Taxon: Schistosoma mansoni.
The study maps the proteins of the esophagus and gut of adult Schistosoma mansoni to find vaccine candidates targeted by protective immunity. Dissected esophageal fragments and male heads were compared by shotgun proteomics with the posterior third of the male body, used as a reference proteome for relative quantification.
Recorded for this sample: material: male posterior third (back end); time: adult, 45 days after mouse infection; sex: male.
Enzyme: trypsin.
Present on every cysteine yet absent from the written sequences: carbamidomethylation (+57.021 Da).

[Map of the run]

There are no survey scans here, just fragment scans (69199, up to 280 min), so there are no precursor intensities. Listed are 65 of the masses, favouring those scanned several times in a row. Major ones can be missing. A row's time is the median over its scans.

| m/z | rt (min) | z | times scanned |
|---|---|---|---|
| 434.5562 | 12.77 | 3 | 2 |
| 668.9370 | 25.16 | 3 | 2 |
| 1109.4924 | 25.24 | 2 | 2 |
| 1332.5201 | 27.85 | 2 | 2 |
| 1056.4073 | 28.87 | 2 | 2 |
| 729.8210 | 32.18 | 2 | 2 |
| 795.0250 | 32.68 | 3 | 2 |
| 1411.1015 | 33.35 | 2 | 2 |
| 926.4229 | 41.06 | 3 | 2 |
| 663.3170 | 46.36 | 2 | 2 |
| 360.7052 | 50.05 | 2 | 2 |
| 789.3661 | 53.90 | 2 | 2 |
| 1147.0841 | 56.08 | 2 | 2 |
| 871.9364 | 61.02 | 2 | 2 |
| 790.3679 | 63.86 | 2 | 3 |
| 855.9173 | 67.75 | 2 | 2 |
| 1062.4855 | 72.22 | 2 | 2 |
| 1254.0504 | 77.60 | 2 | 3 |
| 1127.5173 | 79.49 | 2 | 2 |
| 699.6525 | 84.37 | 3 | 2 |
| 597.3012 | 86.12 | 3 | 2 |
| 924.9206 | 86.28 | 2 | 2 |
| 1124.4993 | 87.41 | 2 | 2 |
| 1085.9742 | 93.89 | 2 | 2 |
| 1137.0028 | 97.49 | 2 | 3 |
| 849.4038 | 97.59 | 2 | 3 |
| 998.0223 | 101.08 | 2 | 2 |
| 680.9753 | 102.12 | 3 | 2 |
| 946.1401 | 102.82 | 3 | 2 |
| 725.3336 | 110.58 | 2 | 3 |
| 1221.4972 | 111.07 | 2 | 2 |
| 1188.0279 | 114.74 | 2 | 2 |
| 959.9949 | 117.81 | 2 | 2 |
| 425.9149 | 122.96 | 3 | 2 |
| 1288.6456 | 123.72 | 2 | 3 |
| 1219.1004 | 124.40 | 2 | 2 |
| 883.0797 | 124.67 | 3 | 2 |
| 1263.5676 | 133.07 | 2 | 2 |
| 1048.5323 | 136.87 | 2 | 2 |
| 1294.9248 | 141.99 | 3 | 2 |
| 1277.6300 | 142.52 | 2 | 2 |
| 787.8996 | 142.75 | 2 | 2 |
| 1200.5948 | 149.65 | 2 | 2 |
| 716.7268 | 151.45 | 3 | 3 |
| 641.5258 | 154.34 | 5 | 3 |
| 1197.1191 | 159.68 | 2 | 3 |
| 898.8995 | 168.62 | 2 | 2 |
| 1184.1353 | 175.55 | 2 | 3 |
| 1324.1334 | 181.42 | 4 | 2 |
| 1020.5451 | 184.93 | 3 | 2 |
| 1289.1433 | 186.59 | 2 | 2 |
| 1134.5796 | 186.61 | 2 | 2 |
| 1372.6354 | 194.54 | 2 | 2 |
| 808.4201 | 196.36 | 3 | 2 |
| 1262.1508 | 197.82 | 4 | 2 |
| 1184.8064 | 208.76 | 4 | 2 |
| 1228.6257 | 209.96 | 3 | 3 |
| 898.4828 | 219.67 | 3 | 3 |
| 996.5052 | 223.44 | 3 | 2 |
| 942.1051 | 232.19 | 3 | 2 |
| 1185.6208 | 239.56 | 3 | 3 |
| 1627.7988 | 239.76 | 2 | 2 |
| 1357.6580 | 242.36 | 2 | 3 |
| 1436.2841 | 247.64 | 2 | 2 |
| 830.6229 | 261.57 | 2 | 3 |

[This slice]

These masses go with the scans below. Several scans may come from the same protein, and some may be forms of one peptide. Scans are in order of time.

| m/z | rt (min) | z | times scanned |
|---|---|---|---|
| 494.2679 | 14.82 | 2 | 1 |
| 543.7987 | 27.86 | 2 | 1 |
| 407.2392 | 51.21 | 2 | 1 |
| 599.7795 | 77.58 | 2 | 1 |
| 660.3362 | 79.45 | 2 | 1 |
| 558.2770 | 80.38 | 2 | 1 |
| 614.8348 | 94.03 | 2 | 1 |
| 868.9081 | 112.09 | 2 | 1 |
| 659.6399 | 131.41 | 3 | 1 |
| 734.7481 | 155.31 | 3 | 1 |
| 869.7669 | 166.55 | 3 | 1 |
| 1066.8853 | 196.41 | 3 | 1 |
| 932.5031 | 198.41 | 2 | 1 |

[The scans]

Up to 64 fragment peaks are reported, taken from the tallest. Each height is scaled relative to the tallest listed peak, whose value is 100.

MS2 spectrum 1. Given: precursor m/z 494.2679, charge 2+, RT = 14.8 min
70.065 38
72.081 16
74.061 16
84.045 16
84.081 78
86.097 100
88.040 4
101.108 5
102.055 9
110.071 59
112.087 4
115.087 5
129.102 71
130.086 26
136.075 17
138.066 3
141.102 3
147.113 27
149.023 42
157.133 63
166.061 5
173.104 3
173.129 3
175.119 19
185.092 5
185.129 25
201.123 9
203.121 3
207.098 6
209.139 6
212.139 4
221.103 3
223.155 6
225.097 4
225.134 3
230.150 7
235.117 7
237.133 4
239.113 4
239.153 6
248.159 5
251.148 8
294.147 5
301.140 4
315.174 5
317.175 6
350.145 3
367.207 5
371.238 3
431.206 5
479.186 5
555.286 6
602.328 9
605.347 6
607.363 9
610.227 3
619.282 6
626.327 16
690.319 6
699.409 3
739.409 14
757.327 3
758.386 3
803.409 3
Peptide matches:
* AILATSHM[+15.9949]K, 99%
Source protein: Succinate--CoA ligase [ADP-forming] subunit beta, mitochondrial (A0A3Q0KS94)
Peak assignments:
70.065 38 ?
72.081 16 ?
74.061 16 T immonium
84.045 16 ?
84.081 78 K-NH3 immonium
86.097 100 L/I immonium
88.040 4 ?
101.108 5 K immonium
102.055 9 ?
110.071 59 H immonium
112.087 4 ?
115.087 5 ?
129.102 71 y(1)-H2O
130.086 26 y(1)-NH3
136.075 17 ?
138.066 3 ?
141.102 3 ?
147.113 27 y(1)
149.023 42 ?
157.133 63 a(2)
166.061 5 ?
173.104 3 ?
173.129 3 ?
175.119 19 ?
185.092 5 ?
185.129 25 b(2)
201.123 9 ?
203.121 3 ?
207.098 6 ?
209.139 6 ?
212.139 4 ?
221.103 3 ?
223.155 6 ?
225.097 4 ?
225.134 3 ?
230.150 7 y(2)-CH4SO
235.117 7 ?
237.133 4 ?
239.113 4 ?
239.153 6 ?
248.159 5 ?
251.148 8 ?
294.147 5 y(2)
301.140 4 y(5)-H2O++
315.174 5 ?
317.175 6 ?
350.145 3 ?
367.207 5 y(3)-CH4SO
371.238 3 ?
431.206 5 y(3)
479.186 5 ?
555.286 6 y(5)-CH4SO
602.328 9 ?
605.347 6 ?
607.363 9 ?
610.227 3 ?
619.282 6 y(5)
626.327 16 y(6)-CH4SO
690.319 6 y(6)
699.409 3 ?
739.409 14 y(7)-CH4SO
757.327 3 ?
758.386 3 ?
803.409 3 y(7)

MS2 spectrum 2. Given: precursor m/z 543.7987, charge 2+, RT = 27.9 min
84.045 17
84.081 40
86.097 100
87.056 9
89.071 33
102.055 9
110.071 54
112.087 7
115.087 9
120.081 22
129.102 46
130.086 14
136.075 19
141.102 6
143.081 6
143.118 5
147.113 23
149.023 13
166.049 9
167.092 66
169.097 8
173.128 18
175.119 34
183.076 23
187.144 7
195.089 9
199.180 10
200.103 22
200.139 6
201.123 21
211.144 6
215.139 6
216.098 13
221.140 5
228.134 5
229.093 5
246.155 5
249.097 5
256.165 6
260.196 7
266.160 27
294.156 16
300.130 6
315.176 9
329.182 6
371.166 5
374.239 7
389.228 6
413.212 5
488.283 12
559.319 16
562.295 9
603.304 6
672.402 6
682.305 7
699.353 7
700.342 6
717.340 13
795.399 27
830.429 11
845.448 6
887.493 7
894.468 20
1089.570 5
Peptide matches:
* AQTNLANNLK, 99%
Source protein: Transmembrane protein (A0A3Q0KSY7)
Peak assignments:
84.045 17 Q-NH3 immonium
84.081 40 K-NH3 immonium
86.097 100 L/I immonium
87.056 9 N immonium
89.071 33 ?
102.055 9 ?
110.071 54 ?
112.087 7 ?
115.087 9 ?
120.081 22 ?
129.102 46 y(1)-H2O
130.086 14 y(1)-NH3
136.075 19 ?
141.102 6 ?
143.081 6 ?
143.118 5 ?
147.113 23 y(1)
149.023 13 ?
166.049 9 ?
167.092 66 ?
169.097 8 ?
173.128 18 ?
175.119 34 ?
183.076 23 b(2)-NH3
187.144 7 ?
195.089 9 ?
199.180 10 ?
200.103 22 b(2)
200.139 6 ?
201.123 21 ?
211.144 6 ?
215.139 6 ?
216.098 13 ?
221.140 5 ?
228.134 5 ?
229.093 5 ?
246.155 5 ?
249.097 5 ?
256.165 6 ?
260.196 7 y(2)
266.160 27 ?
294.156 16 ?
300.130 6 int ANN
315.176 9 ?
329.182 6 int TNL
371.166 5 ?
374.239 7 y(3)
389.228 6 ?
413.212 5 int NLAN
488.283 12 y(4)
559.319 16 y(5)
562.295 9 ?
603.304 6 ?
672.402 6 y(6)
682.305 7 ?
699.353 7 ?
700.342 6 ?
717.340 13 ?
795.399 27 ?
830.429 11 ?
845.448 6 ?
887.493 7 y(8)
894.468 20 ?
1089.570 5 ?

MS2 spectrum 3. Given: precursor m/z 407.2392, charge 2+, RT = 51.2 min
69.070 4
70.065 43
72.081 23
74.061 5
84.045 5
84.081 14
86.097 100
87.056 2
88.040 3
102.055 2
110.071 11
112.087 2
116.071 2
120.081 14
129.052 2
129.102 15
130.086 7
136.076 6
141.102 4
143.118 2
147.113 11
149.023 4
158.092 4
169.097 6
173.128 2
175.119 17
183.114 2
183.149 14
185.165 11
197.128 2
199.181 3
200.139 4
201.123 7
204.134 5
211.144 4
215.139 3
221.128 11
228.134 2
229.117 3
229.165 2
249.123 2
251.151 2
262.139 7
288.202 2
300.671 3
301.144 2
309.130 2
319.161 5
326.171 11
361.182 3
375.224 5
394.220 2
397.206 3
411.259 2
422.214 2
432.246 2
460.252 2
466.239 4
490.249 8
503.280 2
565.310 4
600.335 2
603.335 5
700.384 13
Peptide matches:
* IPIDIDK, 99%
Source protein: Succinate--CoA ligase [ADP-forming] subunit beta, mitochondrial (A0A3Q0KS94)
Peak assignments:
69.070 4 ?
70.065 43 P immonium
72.081 23 ?
74.061 5 ?
84.045 5 ?
84.081 14 K-NH3 immonium
86.097 100 L/I immonium
87.056 2 ?
88.040 3 D immonium
102.055 2 ?
110.071 11 ?
112.087 2 ?
116.071 2 ?
120.081 14 ?
129.052 2 ?
129.102 15 y(1)-H2O
130.086 7 y(1)-NH3
136.076 6 ?
141.102 4 ?
143.118 2 ?
147.113 11 y(1)
149.023 4 ?
158.092 4 ?
169.097 6 ?
173.128 2 ?
175.119 17 ?
183.114 2 ?
183.149 14 a(2)
185.165 11 ?
197.128 2 ?
199.181 3 ?
200.139 4 ?
201.123 7 int ID-CO
204.134 5 ?
211.144 4 b(2)
215.139 3 ?
221.128 11 ?
228.134 2 ?
229.117 3 int ID
229.165 2 ?
249.123 2 ?
251.151 2 ?
262.139 7 y(2)
288.202 2 ?
300.671 3 ?
301.144 2 ?
309.130 2 ?
319.161 5 ?
326.171 11 int PID
361.182 3 ?
375.224 5 y(3)
394.220 2 ?
397.206 3 ?
411.259 2 ?
422.214 2 ?
432.246 2 ?
460.252 2 ?
466.239 4 ?
490.249 8 y(4)
503.280 2 ?
565.310 4 ?
600.335 2 ?
603.335 5 y(5)
700.384 13 y(6)

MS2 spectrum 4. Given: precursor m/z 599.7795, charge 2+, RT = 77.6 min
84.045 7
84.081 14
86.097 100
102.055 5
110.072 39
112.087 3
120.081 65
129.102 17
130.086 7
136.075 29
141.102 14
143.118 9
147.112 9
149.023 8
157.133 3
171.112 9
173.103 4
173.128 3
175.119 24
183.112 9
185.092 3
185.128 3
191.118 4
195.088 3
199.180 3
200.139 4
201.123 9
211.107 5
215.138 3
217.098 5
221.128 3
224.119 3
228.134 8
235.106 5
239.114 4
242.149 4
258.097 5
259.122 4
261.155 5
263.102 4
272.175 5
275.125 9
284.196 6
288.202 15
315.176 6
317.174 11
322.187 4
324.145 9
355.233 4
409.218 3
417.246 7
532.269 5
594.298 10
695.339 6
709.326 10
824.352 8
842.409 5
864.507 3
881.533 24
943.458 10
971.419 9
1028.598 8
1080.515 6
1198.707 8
Peptide matches:
* LNFDDNASFR, 99%
Source protein: Succinate--CoA ligase [ADP-forming] subunit beta, mitochondrial (A0A3Q0KS94)
Peak assignments:
84.045 7 ?
84.081 14 ?
86.097 100 L/I immonium
102.055 5 ?
110.072 39 ?
112.087 3 R-NH3 immonium
120.081 65 F immonium
129.102 17 ?
130.086 7 ?
136.075 29 ?
141.102 14 ?
143.118 9 ?
147.112 9 ?
149.023 8 ?
157.133 3 ?
171.112 9 ?
173.103 4 ?
173.128 3 ?
175.119 24 y(1)
183.112 9 ?
185.092 3 ?
185.128 3 ?
191.118 4 ?
195.088 3 ?
199.180 3 ?
200.139 4 a(2)
201.123 9 ?
211.107 5 b(2)-NH3
215.138 3 ?
217.098 5 ?
221.128 3 ?
224.119 3 ?
228.134 8 b(2)
235.106 5 ?
239.114 4 ?
242.149 4 ?
258.097 5 ?
259.122 4 ?
261.155 5 ?
263.102 4 ?
272.175 5 ?
275.125 9 ?
284.196 6 ?
288.202 15 ?
315.176 6 ?
317.174 11 ?
322.187 4 y(2)
324.145 9 ?
355.233 4 ?
409.218 3 y(3)
417.246 7 ?
532.269 5 ?
594.298 10 y(5)
695.339 6 ?
709.326 10 y(6)
824.352 8 y(7)
842.409 5 ?
864.507 3 ?
881.533 24 ?
943.458 10 ?
971.419 9 y(8)
1028.598 8 ?
1080.515 6 ?
1198.707 8 ?

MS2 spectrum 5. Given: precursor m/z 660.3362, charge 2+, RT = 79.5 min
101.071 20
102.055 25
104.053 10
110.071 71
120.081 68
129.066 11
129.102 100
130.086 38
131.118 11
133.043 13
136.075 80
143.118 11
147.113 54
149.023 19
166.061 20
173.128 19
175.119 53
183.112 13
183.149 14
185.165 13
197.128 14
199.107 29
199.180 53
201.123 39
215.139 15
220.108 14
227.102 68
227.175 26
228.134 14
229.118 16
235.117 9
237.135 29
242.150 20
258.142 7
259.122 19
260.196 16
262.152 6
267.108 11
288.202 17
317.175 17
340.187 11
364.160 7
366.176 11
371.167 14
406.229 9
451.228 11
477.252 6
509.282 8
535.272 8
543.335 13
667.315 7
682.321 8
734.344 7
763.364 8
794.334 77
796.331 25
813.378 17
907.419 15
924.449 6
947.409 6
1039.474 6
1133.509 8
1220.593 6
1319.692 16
Peptide matches:
* VHEYSAMELLK, 99%
Source protein: Succinate--CoA ligase [ADP-forming] subunit beta, mitochondrial (A0A3Q0KS94)
Peak assignments:
101.071 20 ?
102.055 25 E immonium
104.053 10 M immonium
110.071 71 H immonium
120.081 68 ?
129.066 11 ?
129.102 100 y(1)-H2O
130.086 38 y(1)-NH3
131.118 11 ?
133.043 13 ?
136.075 80 Y immonium
143.118 11 ?
147.113 54 y(1)
149.023 19 ?
166.061 20 ?
173.128 19 ?
175.119 53 ?
183.112 13 ?
183.149 14 ?
185.165 13 ?
197.128 14 ?
199.107 29 ?
199.180 53 ?
201.123 39 ?
215.139 15 ?
220.108 14 ?
227.102 68 ?
227.175 26 ?
228.134 14 ?
229.118 16 ?
235.117 9 ?
237.135 29 b(2)
242.150 20 ?
258.142 7 ?
259.122 19 ?
260.196 16 y(2)
262.152 6 ?
267.108 11 ?
288.202 17 ?
317.175 17 ?
340.187 11 ?
364.160 7 ?
366.176 11 b(3)
371.167 14 ?
406.229 9 ?
451.228 11 ?
477.252 6 ?
509.282 8 ?
535.272 8 ?
543.335 13 ?
667.315 7 ?
682.321 8 ?
734.344 7 ?
763.364 8 ?
794.334 77 ?
796.331 25 ?
813.378 17 ?
907.419 15 ?
924.449 6 ?
947.409 6 ?
1039.474 6 ?
1133.509 8 ?
1220.593 6 y(10)
1319.692 16 ?

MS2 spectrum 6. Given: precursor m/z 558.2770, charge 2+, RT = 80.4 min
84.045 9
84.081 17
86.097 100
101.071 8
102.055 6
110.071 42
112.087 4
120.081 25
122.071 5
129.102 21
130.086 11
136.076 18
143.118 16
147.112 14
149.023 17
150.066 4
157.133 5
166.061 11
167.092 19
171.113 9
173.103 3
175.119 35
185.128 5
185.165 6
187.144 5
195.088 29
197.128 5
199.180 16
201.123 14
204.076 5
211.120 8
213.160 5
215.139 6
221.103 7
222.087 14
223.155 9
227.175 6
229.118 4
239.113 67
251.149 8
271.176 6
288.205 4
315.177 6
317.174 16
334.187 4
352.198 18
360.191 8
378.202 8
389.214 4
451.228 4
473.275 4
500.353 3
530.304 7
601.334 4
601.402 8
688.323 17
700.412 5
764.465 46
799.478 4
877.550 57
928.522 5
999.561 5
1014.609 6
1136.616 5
Peptide matches:
* GIAWPSDVDR, 90%
Source protein: Cdc50-related (G4VDJ0)
Peak assignments:
84.045 9 ?
84.081 17 ?
86.097 100 L/I immonium
101.071 8 ?
102.055 6 ?
110.071 42 ?
112.087 4 R-NH3 immonium
120.081 25 ?
122.071 5 ?
129.102 21 ?
130.086 11 ?
136.076 18 ?
143.118 16 a(2)
147.112 14 ?
149.023 17 ?
150.066 4 ?
157.133 5 ?
166.061 11 ?
167.092 19 ?
171.113 9 b(2)
173.103 3 ?
175.119 35 y(1)
185.128 5 ?
185.165 6 ?
187.144 5 ?
195.088 29 ?
197.128 5 ?
199.180 16 ?
201.123 14 ?
204.076 5 ?
211.120 8 ?
213.160 5 ?
215.139 6 ?
221.103 7 ?
222.087 14 ?
223.155 9 ?
227.175 6 ?
229.118 4 ?
239.113 67 ?
251.149 8 ?
271.176 6 ?
288.205 4 ?
315.177 6 ?
317.174 16 ?
334.187 4 ?
352.198 18 ?
360.191 8 ?
378.202 8 ?
389.214 4 y(3)
451.228 4 ?
473.275 4 ?
500.353 3 ?
530.304 7 ?
601.334 4 ?
601.402 8 ?
688.323 17 y(6)
700.412 5 ?
764.465 46 ?
799.478 4 ?
877.550 57 ?
928.522 5 ?
999.561 5 ?
1014.609 6 ?
1136.616 5 ?
Apparently also in the isolation window: THLYTLVLR, charge 2, m/z 558.33; its peaks: 239.113 b(2), 288.205 y(2), 352.198 b(3), 500.353 y(4), 601.402 y(5), 764.465 y(6), 877.550 y(7), 1014.609 y(8)

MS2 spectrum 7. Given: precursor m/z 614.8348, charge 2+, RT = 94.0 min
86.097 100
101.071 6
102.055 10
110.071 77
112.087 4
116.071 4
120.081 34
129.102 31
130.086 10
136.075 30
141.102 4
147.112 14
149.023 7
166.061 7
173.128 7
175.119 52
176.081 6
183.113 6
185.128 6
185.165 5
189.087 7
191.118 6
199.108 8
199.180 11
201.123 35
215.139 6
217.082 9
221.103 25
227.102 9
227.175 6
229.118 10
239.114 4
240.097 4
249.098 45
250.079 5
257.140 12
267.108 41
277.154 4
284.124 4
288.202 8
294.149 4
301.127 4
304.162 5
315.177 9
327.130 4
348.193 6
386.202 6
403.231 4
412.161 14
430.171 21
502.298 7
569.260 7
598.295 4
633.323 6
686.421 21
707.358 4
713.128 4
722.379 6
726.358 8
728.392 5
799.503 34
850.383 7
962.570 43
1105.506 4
Peptide matches:
* EHYLAIVLDR, 99%
Source protein: Succinate--CoA ligase [ADP-forming] subunit beta, mitochondrial (A0A3Q0KS94)
Peak assignments:
86.097 100 L/I immonium
101.071 6 ?
102.055 10 a(1)
110.071 77 H immonium
112.087 4 R-NH3 immonium
116.071 4 ?
120.081 34 ?
129.102 31 ?
130.086 10 ?
136.075 30 Y immonium
141.102 4 ?
147.112 14 ?
149.023 7 ?
166.061 7 ?
173.128 7 ?
175.119 52 y(1)
176.081 6 ?
183.113 6 ?
185.128 6 int LA
185.165 5 ?
189.087 7 ?
191.118 6 ?
199.108 8 ?
199.180 11 ?
201.123 35 int LD-CO
215.139 6 ?
217.082 9 ?
221.103 25 ?
227.102 9 ?
227.175 6 ?
229.118 10 int LD
239.114 4 a(2)
240.097 4 ?
249.098 45 b(2)-H2O
250.079 5 ?
257.140 12 ?
267.108 41 b(2)
277.154 4 int YL
284.124 4 ?
288.202 8 ?
294.149 4 ?
301.127 4 int HY
304.162 5 ?
315.177 9 ?
327.130 4 ?
348.193 6 int YLA
386.202 6 y(3)-NH3
403.231 4 y(3)
412.161 14 b(3)-H2O
430.171 21 b(3)
502.298 7 y(4)
569.260 7 ?
598.295 4 ?
633.323 6 ?
686.421 21 y(6)
707.358 4 ?
713.128 4 ?
722.379 6 ?
726.358 8 ?
728.392 5 ?
799.503 34 y(7)
850.383 7 ?
962.570 43 y(8)
1105.506 4 ?
Apparently also in the isolation window: HFLEAHDLEDISEER, charge 3, m/z 613.95; its peaks: 304.162 y(2), 598.295 b(5), 633.323 y(5), 850.383 b(7), 1105.506 y(9)

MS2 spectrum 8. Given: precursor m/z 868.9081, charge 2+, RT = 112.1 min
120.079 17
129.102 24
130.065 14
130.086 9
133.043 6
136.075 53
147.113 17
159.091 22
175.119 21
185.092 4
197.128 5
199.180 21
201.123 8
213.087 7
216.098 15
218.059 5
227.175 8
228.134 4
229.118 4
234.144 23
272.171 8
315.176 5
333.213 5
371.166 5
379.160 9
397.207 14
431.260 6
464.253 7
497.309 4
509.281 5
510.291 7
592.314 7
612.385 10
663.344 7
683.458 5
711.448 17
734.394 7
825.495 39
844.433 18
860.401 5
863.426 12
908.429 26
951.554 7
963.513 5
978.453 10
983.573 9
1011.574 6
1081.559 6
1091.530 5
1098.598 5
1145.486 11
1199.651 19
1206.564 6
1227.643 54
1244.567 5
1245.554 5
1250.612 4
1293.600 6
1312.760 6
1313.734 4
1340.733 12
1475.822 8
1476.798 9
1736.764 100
Peptide matches:
* ILGCSDLDEAAQMSVK, 90%
Source protein: Succinate--CoA ligase [ADP-forming] subunit beta, mitochondrial (A0A3Q0KS94)
Peak assignments:
120.079 17 ?
129.102 24 y(1)-H2O
130.065 14 ?
130.086 9 y(1)-NH3
133.043 6 C(cam) immonium
136.075 53 ?
147.113 17 y(1)
159.091 22 ?
175.119 21 ?
185.092 4 ?
197.128 5 ?
199.180 21 a(2)
201.123 8 ?
213.087 7 ?
216.098 15 ?
218.059 5 ?
227.175 8 b(2)
228.134 4 ?
229.118 4 ?
234.144 23 ?
272.171 8 ?
315.176 5 ?
333.213 5 y(3)
371.166 5 ?
379.160 9 ?
397.207 14 ?
431.260 6 ?
464.253 7 y(4)
497.309 4 ?
509.281 5 ?
510.291 7 ?
592.314 7 y(5)
612.385 10 ?
663.344 7 y(6)
683.458 5 ?
711.448 17 ?
734.394 7 y(7)
825.495 39 ?
844.433 18 ?
860.401 5 parent-NH3++
863.426 12 y(8)
908.429 26 ?
951.554 7 ?
963.513 5 ?
978.453 10 y(9)
983.573 9 ?
1011.574 6 ?
1081.559 6 ?
1091.530 5 y(10)
1098.598 5 ?
1145.486 11 ?
1199.651 19 ?
1206.564 6 y(11)
1227.643 54 ?
1244.567 5 ?
1245.554 5 ?
1250.612 4 ?
1293.600 6 y(12)
1312.760 6 ?
1313.734 4 ?
1340.733 12 ?
1475.822 8 ?
1476.798 9 ?
1736.764 100 ?
Apparently also in the isolation window: RVVVSAVNWSELYSK, charge 2, m/z 868.97; its peaks: 234.144 y(2), 397.207 y(3), 510.291 y(4), 612.385 b(6), 711.448 b(7), 825.495 b(8), 1011.574 b(9), 1098.598 b(10), 1227.643 b(11), 1340.733 b(12)

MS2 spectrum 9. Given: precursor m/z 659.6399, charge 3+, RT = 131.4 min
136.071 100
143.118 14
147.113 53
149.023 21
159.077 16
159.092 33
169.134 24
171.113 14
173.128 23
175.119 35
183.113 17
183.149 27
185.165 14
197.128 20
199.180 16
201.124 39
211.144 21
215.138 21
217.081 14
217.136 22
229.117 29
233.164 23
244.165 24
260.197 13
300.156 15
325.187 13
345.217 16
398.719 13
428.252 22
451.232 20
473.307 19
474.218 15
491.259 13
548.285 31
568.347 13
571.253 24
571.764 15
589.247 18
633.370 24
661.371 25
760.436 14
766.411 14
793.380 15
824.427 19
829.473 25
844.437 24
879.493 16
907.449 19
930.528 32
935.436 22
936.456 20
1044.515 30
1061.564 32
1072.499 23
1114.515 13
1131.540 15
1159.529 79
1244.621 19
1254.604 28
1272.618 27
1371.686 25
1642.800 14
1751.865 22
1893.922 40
Peptide matches: unassigned

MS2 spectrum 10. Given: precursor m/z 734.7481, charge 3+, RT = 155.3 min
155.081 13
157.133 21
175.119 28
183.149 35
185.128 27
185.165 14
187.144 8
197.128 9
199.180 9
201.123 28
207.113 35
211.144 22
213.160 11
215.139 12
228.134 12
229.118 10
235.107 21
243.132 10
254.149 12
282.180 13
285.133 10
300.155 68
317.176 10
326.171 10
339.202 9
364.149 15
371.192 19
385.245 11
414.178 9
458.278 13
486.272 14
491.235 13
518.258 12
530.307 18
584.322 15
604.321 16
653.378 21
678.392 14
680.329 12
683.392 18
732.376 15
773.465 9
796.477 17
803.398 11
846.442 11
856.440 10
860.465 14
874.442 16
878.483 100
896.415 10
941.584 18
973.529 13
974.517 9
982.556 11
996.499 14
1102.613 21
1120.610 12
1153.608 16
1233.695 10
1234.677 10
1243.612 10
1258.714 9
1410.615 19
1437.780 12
Peptide matches:
* LADIAPIAGFIEIPQHQLQK, 90%
Source protein: Transmembrane protein (A0A3Q0KSY7)
Peak assignments:
155.081 13 ?
157.133 21 a(2)
175.119 28 ?
183.149 35 ?
185.128 27 b(2)
185.165 14 ?
187.144 8 ?
197.128 9 ?
199.180 9 ?
201.123 28 ?
207.113 35 ?
211.144 22 ?
213.160 11 ?
215.139 12 ?
228.134 12 ?
229.118 10 ?
235.107 21 ?
243.132 10 ?
254.149 12 ?
282.180 13 int IAP
285.133 10 ?
300.155 68 b(3)
317.176 10 ?
326.171 10 ?
339.202 9 int IPQ
364.149 15 ?
371.192 19 int ADIA
385.245 11 ?
414.178 9 ?
458.278 13 ?
486.272 14 int PIAGF
491.235 13 int PQHQ
518.258 12 ?
530.307 18 ?
584.322 15 ?
604.321 16 int PQHQL
653.378 21 y(5)
678.392 14 ?
680.329 12 ?
683.392 18 ?
732.376 15 int PQHQLQ
773.465 9 ?
796.477 17 ?
803.398 11 ?
846.442 11 ?
856.440 10 ?
860.465 14 ?
874.442 16 ?
878.483 100 y(7)
896.415 10 ?
941.584 18 ?
973.529 13 ?
974.517 9 ?
982.556 11 ?
996.499 14 ?
1102.613 21 ?
1120.610 12 y(9)
1153.608 16 ?
1233.695 10 y(10)
1234.677 10 ?
1243.612 10 ?
1258.714 9 ?
1410.615 19 ?
1437.780 12 y(12)

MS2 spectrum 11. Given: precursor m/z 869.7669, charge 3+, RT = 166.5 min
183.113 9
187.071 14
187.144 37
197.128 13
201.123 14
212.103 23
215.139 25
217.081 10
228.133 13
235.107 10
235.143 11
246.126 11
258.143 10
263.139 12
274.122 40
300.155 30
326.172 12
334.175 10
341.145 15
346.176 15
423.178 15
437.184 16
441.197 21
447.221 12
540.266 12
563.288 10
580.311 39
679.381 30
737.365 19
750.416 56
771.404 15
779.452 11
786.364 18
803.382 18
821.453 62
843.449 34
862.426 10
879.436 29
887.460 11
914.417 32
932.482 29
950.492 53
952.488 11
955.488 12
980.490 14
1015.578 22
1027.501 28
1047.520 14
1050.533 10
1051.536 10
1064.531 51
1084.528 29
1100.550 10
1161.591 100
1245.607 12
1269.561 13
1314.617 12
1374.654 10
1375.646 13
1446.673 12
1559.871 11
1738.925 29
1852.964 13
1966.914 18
Peptide matches:
* DALFMAHQLGFTNPNEAAVYIER, 90%
Source protein: Succinate--CoA ligase [ADP-forming] subunit beta, mitochondrial (A0A3Q0KS94)
Peak assignments:
183.113 9 ?
187.071 14 b(2)
187.144 37 ?
197.128 13 ?
201.123 14 ?
212.103 23 int NP
215.139 25 ?
217.081 10 ?
228.133 13 ?
235.107 10 ?
235.143 11 int VY-CO
246.126 11 ?
258.143 10 ?
263.139 12 int VY
274.122 40 ?
300.155 30 b(3)
326.172 12 ?
334.175 10 int AVY
341.145 15 int PNE
346.176 15 ?
423.178 15 ?
437.184 16 ?
441.197 21 ?
447.221 12 b(4)
540.266 12 ?
563.288 10 y(4)-NH3
580.311 39 y(4)
679.381 30 y(5)
737.365 19 ?
750.416 56 y(6)
771.404 15 ?
779.452 11 ?
786.364 18 b(7)
803.382 18 ?
821.453 62 y(7)
843.449 34 ?
862.426 10 ?
879.436 29 ?
887.460 11 ?
914.417 32 b(8)
932.482 29 y(8)-H2O
950.492 53 y(8)
952.488 11 ?
955.488 12 ?
980.490 14 ?
1015.578 22 ?
1027.501 28 b(9)
1047.520 14 y(9)-NH3
1050.533 10 ?
1051.536 10 ?
1064.531 51 y(9)
1084.528 29 b(10)
1100.550 10 ?
1161.591 100 y(10)
1245.607 12 ?
1269.561 13 ?
1314.617 12 b(12)-H2O
1374.654 10 ?
1375.646 13 ?
1446.673 12 b(13)
1559.871 11 ?
1738.925 29 ?
1852.964 13 ?
1966.914 18 ?

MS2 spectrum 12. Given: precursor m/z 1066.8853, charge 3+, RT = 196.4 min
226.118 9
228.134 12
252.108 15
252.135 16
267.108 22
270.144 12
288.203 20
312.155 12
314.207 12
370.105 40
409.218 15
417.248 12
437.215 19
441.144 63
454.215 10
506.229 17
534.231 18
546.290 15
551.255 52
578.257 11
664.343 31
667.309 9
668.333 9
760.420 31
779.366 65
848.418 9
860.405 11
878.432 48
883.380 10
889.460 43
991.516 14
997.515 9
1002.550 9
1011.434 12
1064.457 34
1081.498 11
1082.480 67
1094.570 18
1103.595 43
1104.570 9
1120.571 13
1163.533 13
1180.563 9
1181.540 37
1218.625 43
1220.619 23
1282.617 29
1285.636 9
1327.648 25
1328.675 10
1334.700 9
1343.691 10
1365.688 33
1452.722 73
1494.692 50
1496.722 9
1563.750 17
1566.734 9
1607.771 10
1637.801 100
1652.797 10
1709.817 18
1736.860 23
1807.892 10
Peptide matches: no confident match

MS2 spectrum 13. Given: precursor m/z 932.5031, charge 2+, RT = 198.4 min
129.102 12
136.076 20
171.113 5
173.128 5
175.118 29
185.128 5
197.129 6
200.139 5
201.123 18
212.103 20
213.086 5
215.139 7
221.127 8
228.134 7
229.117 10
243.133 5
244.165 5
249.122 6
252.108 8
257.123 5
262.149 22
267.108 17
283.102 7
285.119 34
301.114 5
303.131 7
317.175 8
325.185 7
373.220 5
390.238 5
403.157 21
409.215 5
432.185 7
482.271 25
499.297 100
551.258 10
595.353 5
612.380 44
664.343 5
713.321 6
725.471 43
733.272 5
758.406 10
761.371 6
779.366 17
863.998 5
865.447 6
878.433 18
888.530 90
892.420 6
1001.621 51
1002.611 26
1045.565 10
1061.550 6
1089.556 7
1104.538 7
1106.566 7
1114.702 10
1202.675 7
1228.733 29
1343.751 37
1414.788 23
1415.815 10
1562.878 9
Peptide matches:
* NSTFADNLLYLLPNLR, 99%
Source protein: Transmembrane protein (A0A3Q0KSY7)
Peak assignments:
129.102 12 ?
136.076 20 Y immonium
171.113 5 ?
173.128 5 ?
175.118 29 y(1)
185.128 5 ?
197.129 6 ?
200.139 5 int NL-CO
201.123 18 ?
212.103 20 int PN
213.086 5 ?
215.139 7 ?
221.127 8 int TF-CO
228.134 7 int NL
229.117 10 ?
243.133 5 ?
244.165 5 ?
249.122 6 int TF
252.108 8 ?
257.123 5 ?
262.149 22 ?
267.108 17 ?
283.102 7 ?
285.119 34 b(3)-H2O
301.114 5 int ADN
303.131 7 b(3)
317.175 8 ?
325.185 7 int LPN
373.220 5 ?
390.238 5 int LLY
403.157 21 ?
409.215 5 ?
432.185 7 b(4)-H2O
482.271 25 y(4)-NH3
499.297 100 y(4)
551.258 10 ?
595.353 5 y(5)-NH3
612.380 44 y(5)
664.343 5 ?
713.321 6 ?
725.471 43 y(6)
733.272 5 b(7)-NH3
758.406 10 ?
761.371 6 ?
779.366 17 ?
863.998 5 ?
865.447 6 ?
878.433 18 ?
888.530 90 y(7)
892.420 6 ?
1001.621 51 y(8)
1002.611 26 ?
1045.565 10 ?
1061.550 6 ?
1089.556 7 ?
1104.538 7 ?
1106.566 7 ?
1114.702 10 y(9)
1202.675 7 ?
1228.733 29 y(10)
1343.751 37 y(11)
1414.788 23 y(12)
1415.815 10 ?
1562.878 9 ?

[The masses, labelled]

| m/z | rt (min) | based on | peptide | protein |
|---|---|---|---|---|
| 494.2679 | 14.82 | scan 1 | AILATSHM[+15.9949]K | Succinate--CoA ligase [ADP-forming] subunit beta, mitochondrial (A0A3Q0KS94) |
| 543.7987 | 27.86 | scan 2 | AQTNLANNLK | Transmembrane protein (A0A3Q0KSY7) |
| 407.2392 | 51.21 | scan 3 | IPIDIDK | Succinate--CoA ligase [ADP-forming] subunit beta, mitochondrial (A0A3Q0KS94) |
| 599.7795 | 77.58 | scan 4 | LNFDDNASFR | Succinate--CoA ligase [ADP-forming] subunit beta, mitochondrial (A0A3Q0KS94) |
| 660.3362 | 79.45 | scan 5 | VHEYSAMELLK | Succinate--CoA ligase [ADP-forming] subunit beta, mitochondrial (A0A3Q0KS94) |
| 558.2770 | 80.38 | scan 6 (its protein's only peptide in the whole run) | GIAWPSDVDR | Cdc50-related (G4VDJ0) (rests on one peptide) |
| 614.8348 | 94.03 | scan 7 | EHYLAIVLDR | Succinate--CoA ligase [ADP-forming] subunit beta, mitochondrial (A0A3Q0KS94) |
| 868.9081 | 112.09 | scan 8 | ILGCSDLDEAAQMSVK | Succinate--CoA ligase [ADP-forming] subunit beta, mitochondrial (A0A3Q0KS94) |
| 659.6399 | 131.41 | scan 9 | not assigned | - |
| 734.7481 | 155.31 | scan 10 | LADIAPIAGFIEIPQHQLQK | Transmembrane protein (A0A3Q0KSY7) |
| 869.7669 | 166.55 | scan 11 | DALFMAHQLGFTNPNEAAVYIER | Succinate--CoA ligase [ADP-forming] subunit beta, mitochondrial (A0A3Q0KS94) |
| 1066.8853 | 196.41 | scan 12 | not assigned | - |
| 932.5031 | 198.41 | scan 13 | NSTFADNLLYLLPNLR | Transmembrane protein (A0A3Q0KSY7) |

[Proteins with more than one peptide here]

- Scans 1, 3, 4, 5, 7, 8 and 11: 7 peptides of Succinate--CoA ligase [ADP-forming] subunit beta, mitochondrial (A0A3Q0KS94). These scans cover residues 24-34, 150-159, 190-196, 202-224, 257-266 and 400-424 of its 445 residues.
- Scans 2, 10 and 13: 3 peptides of Transmembrane protein (A0A3Q0KSY7). These scans cover residues 149-168, 305-320 and 386-395 of its 564 residues.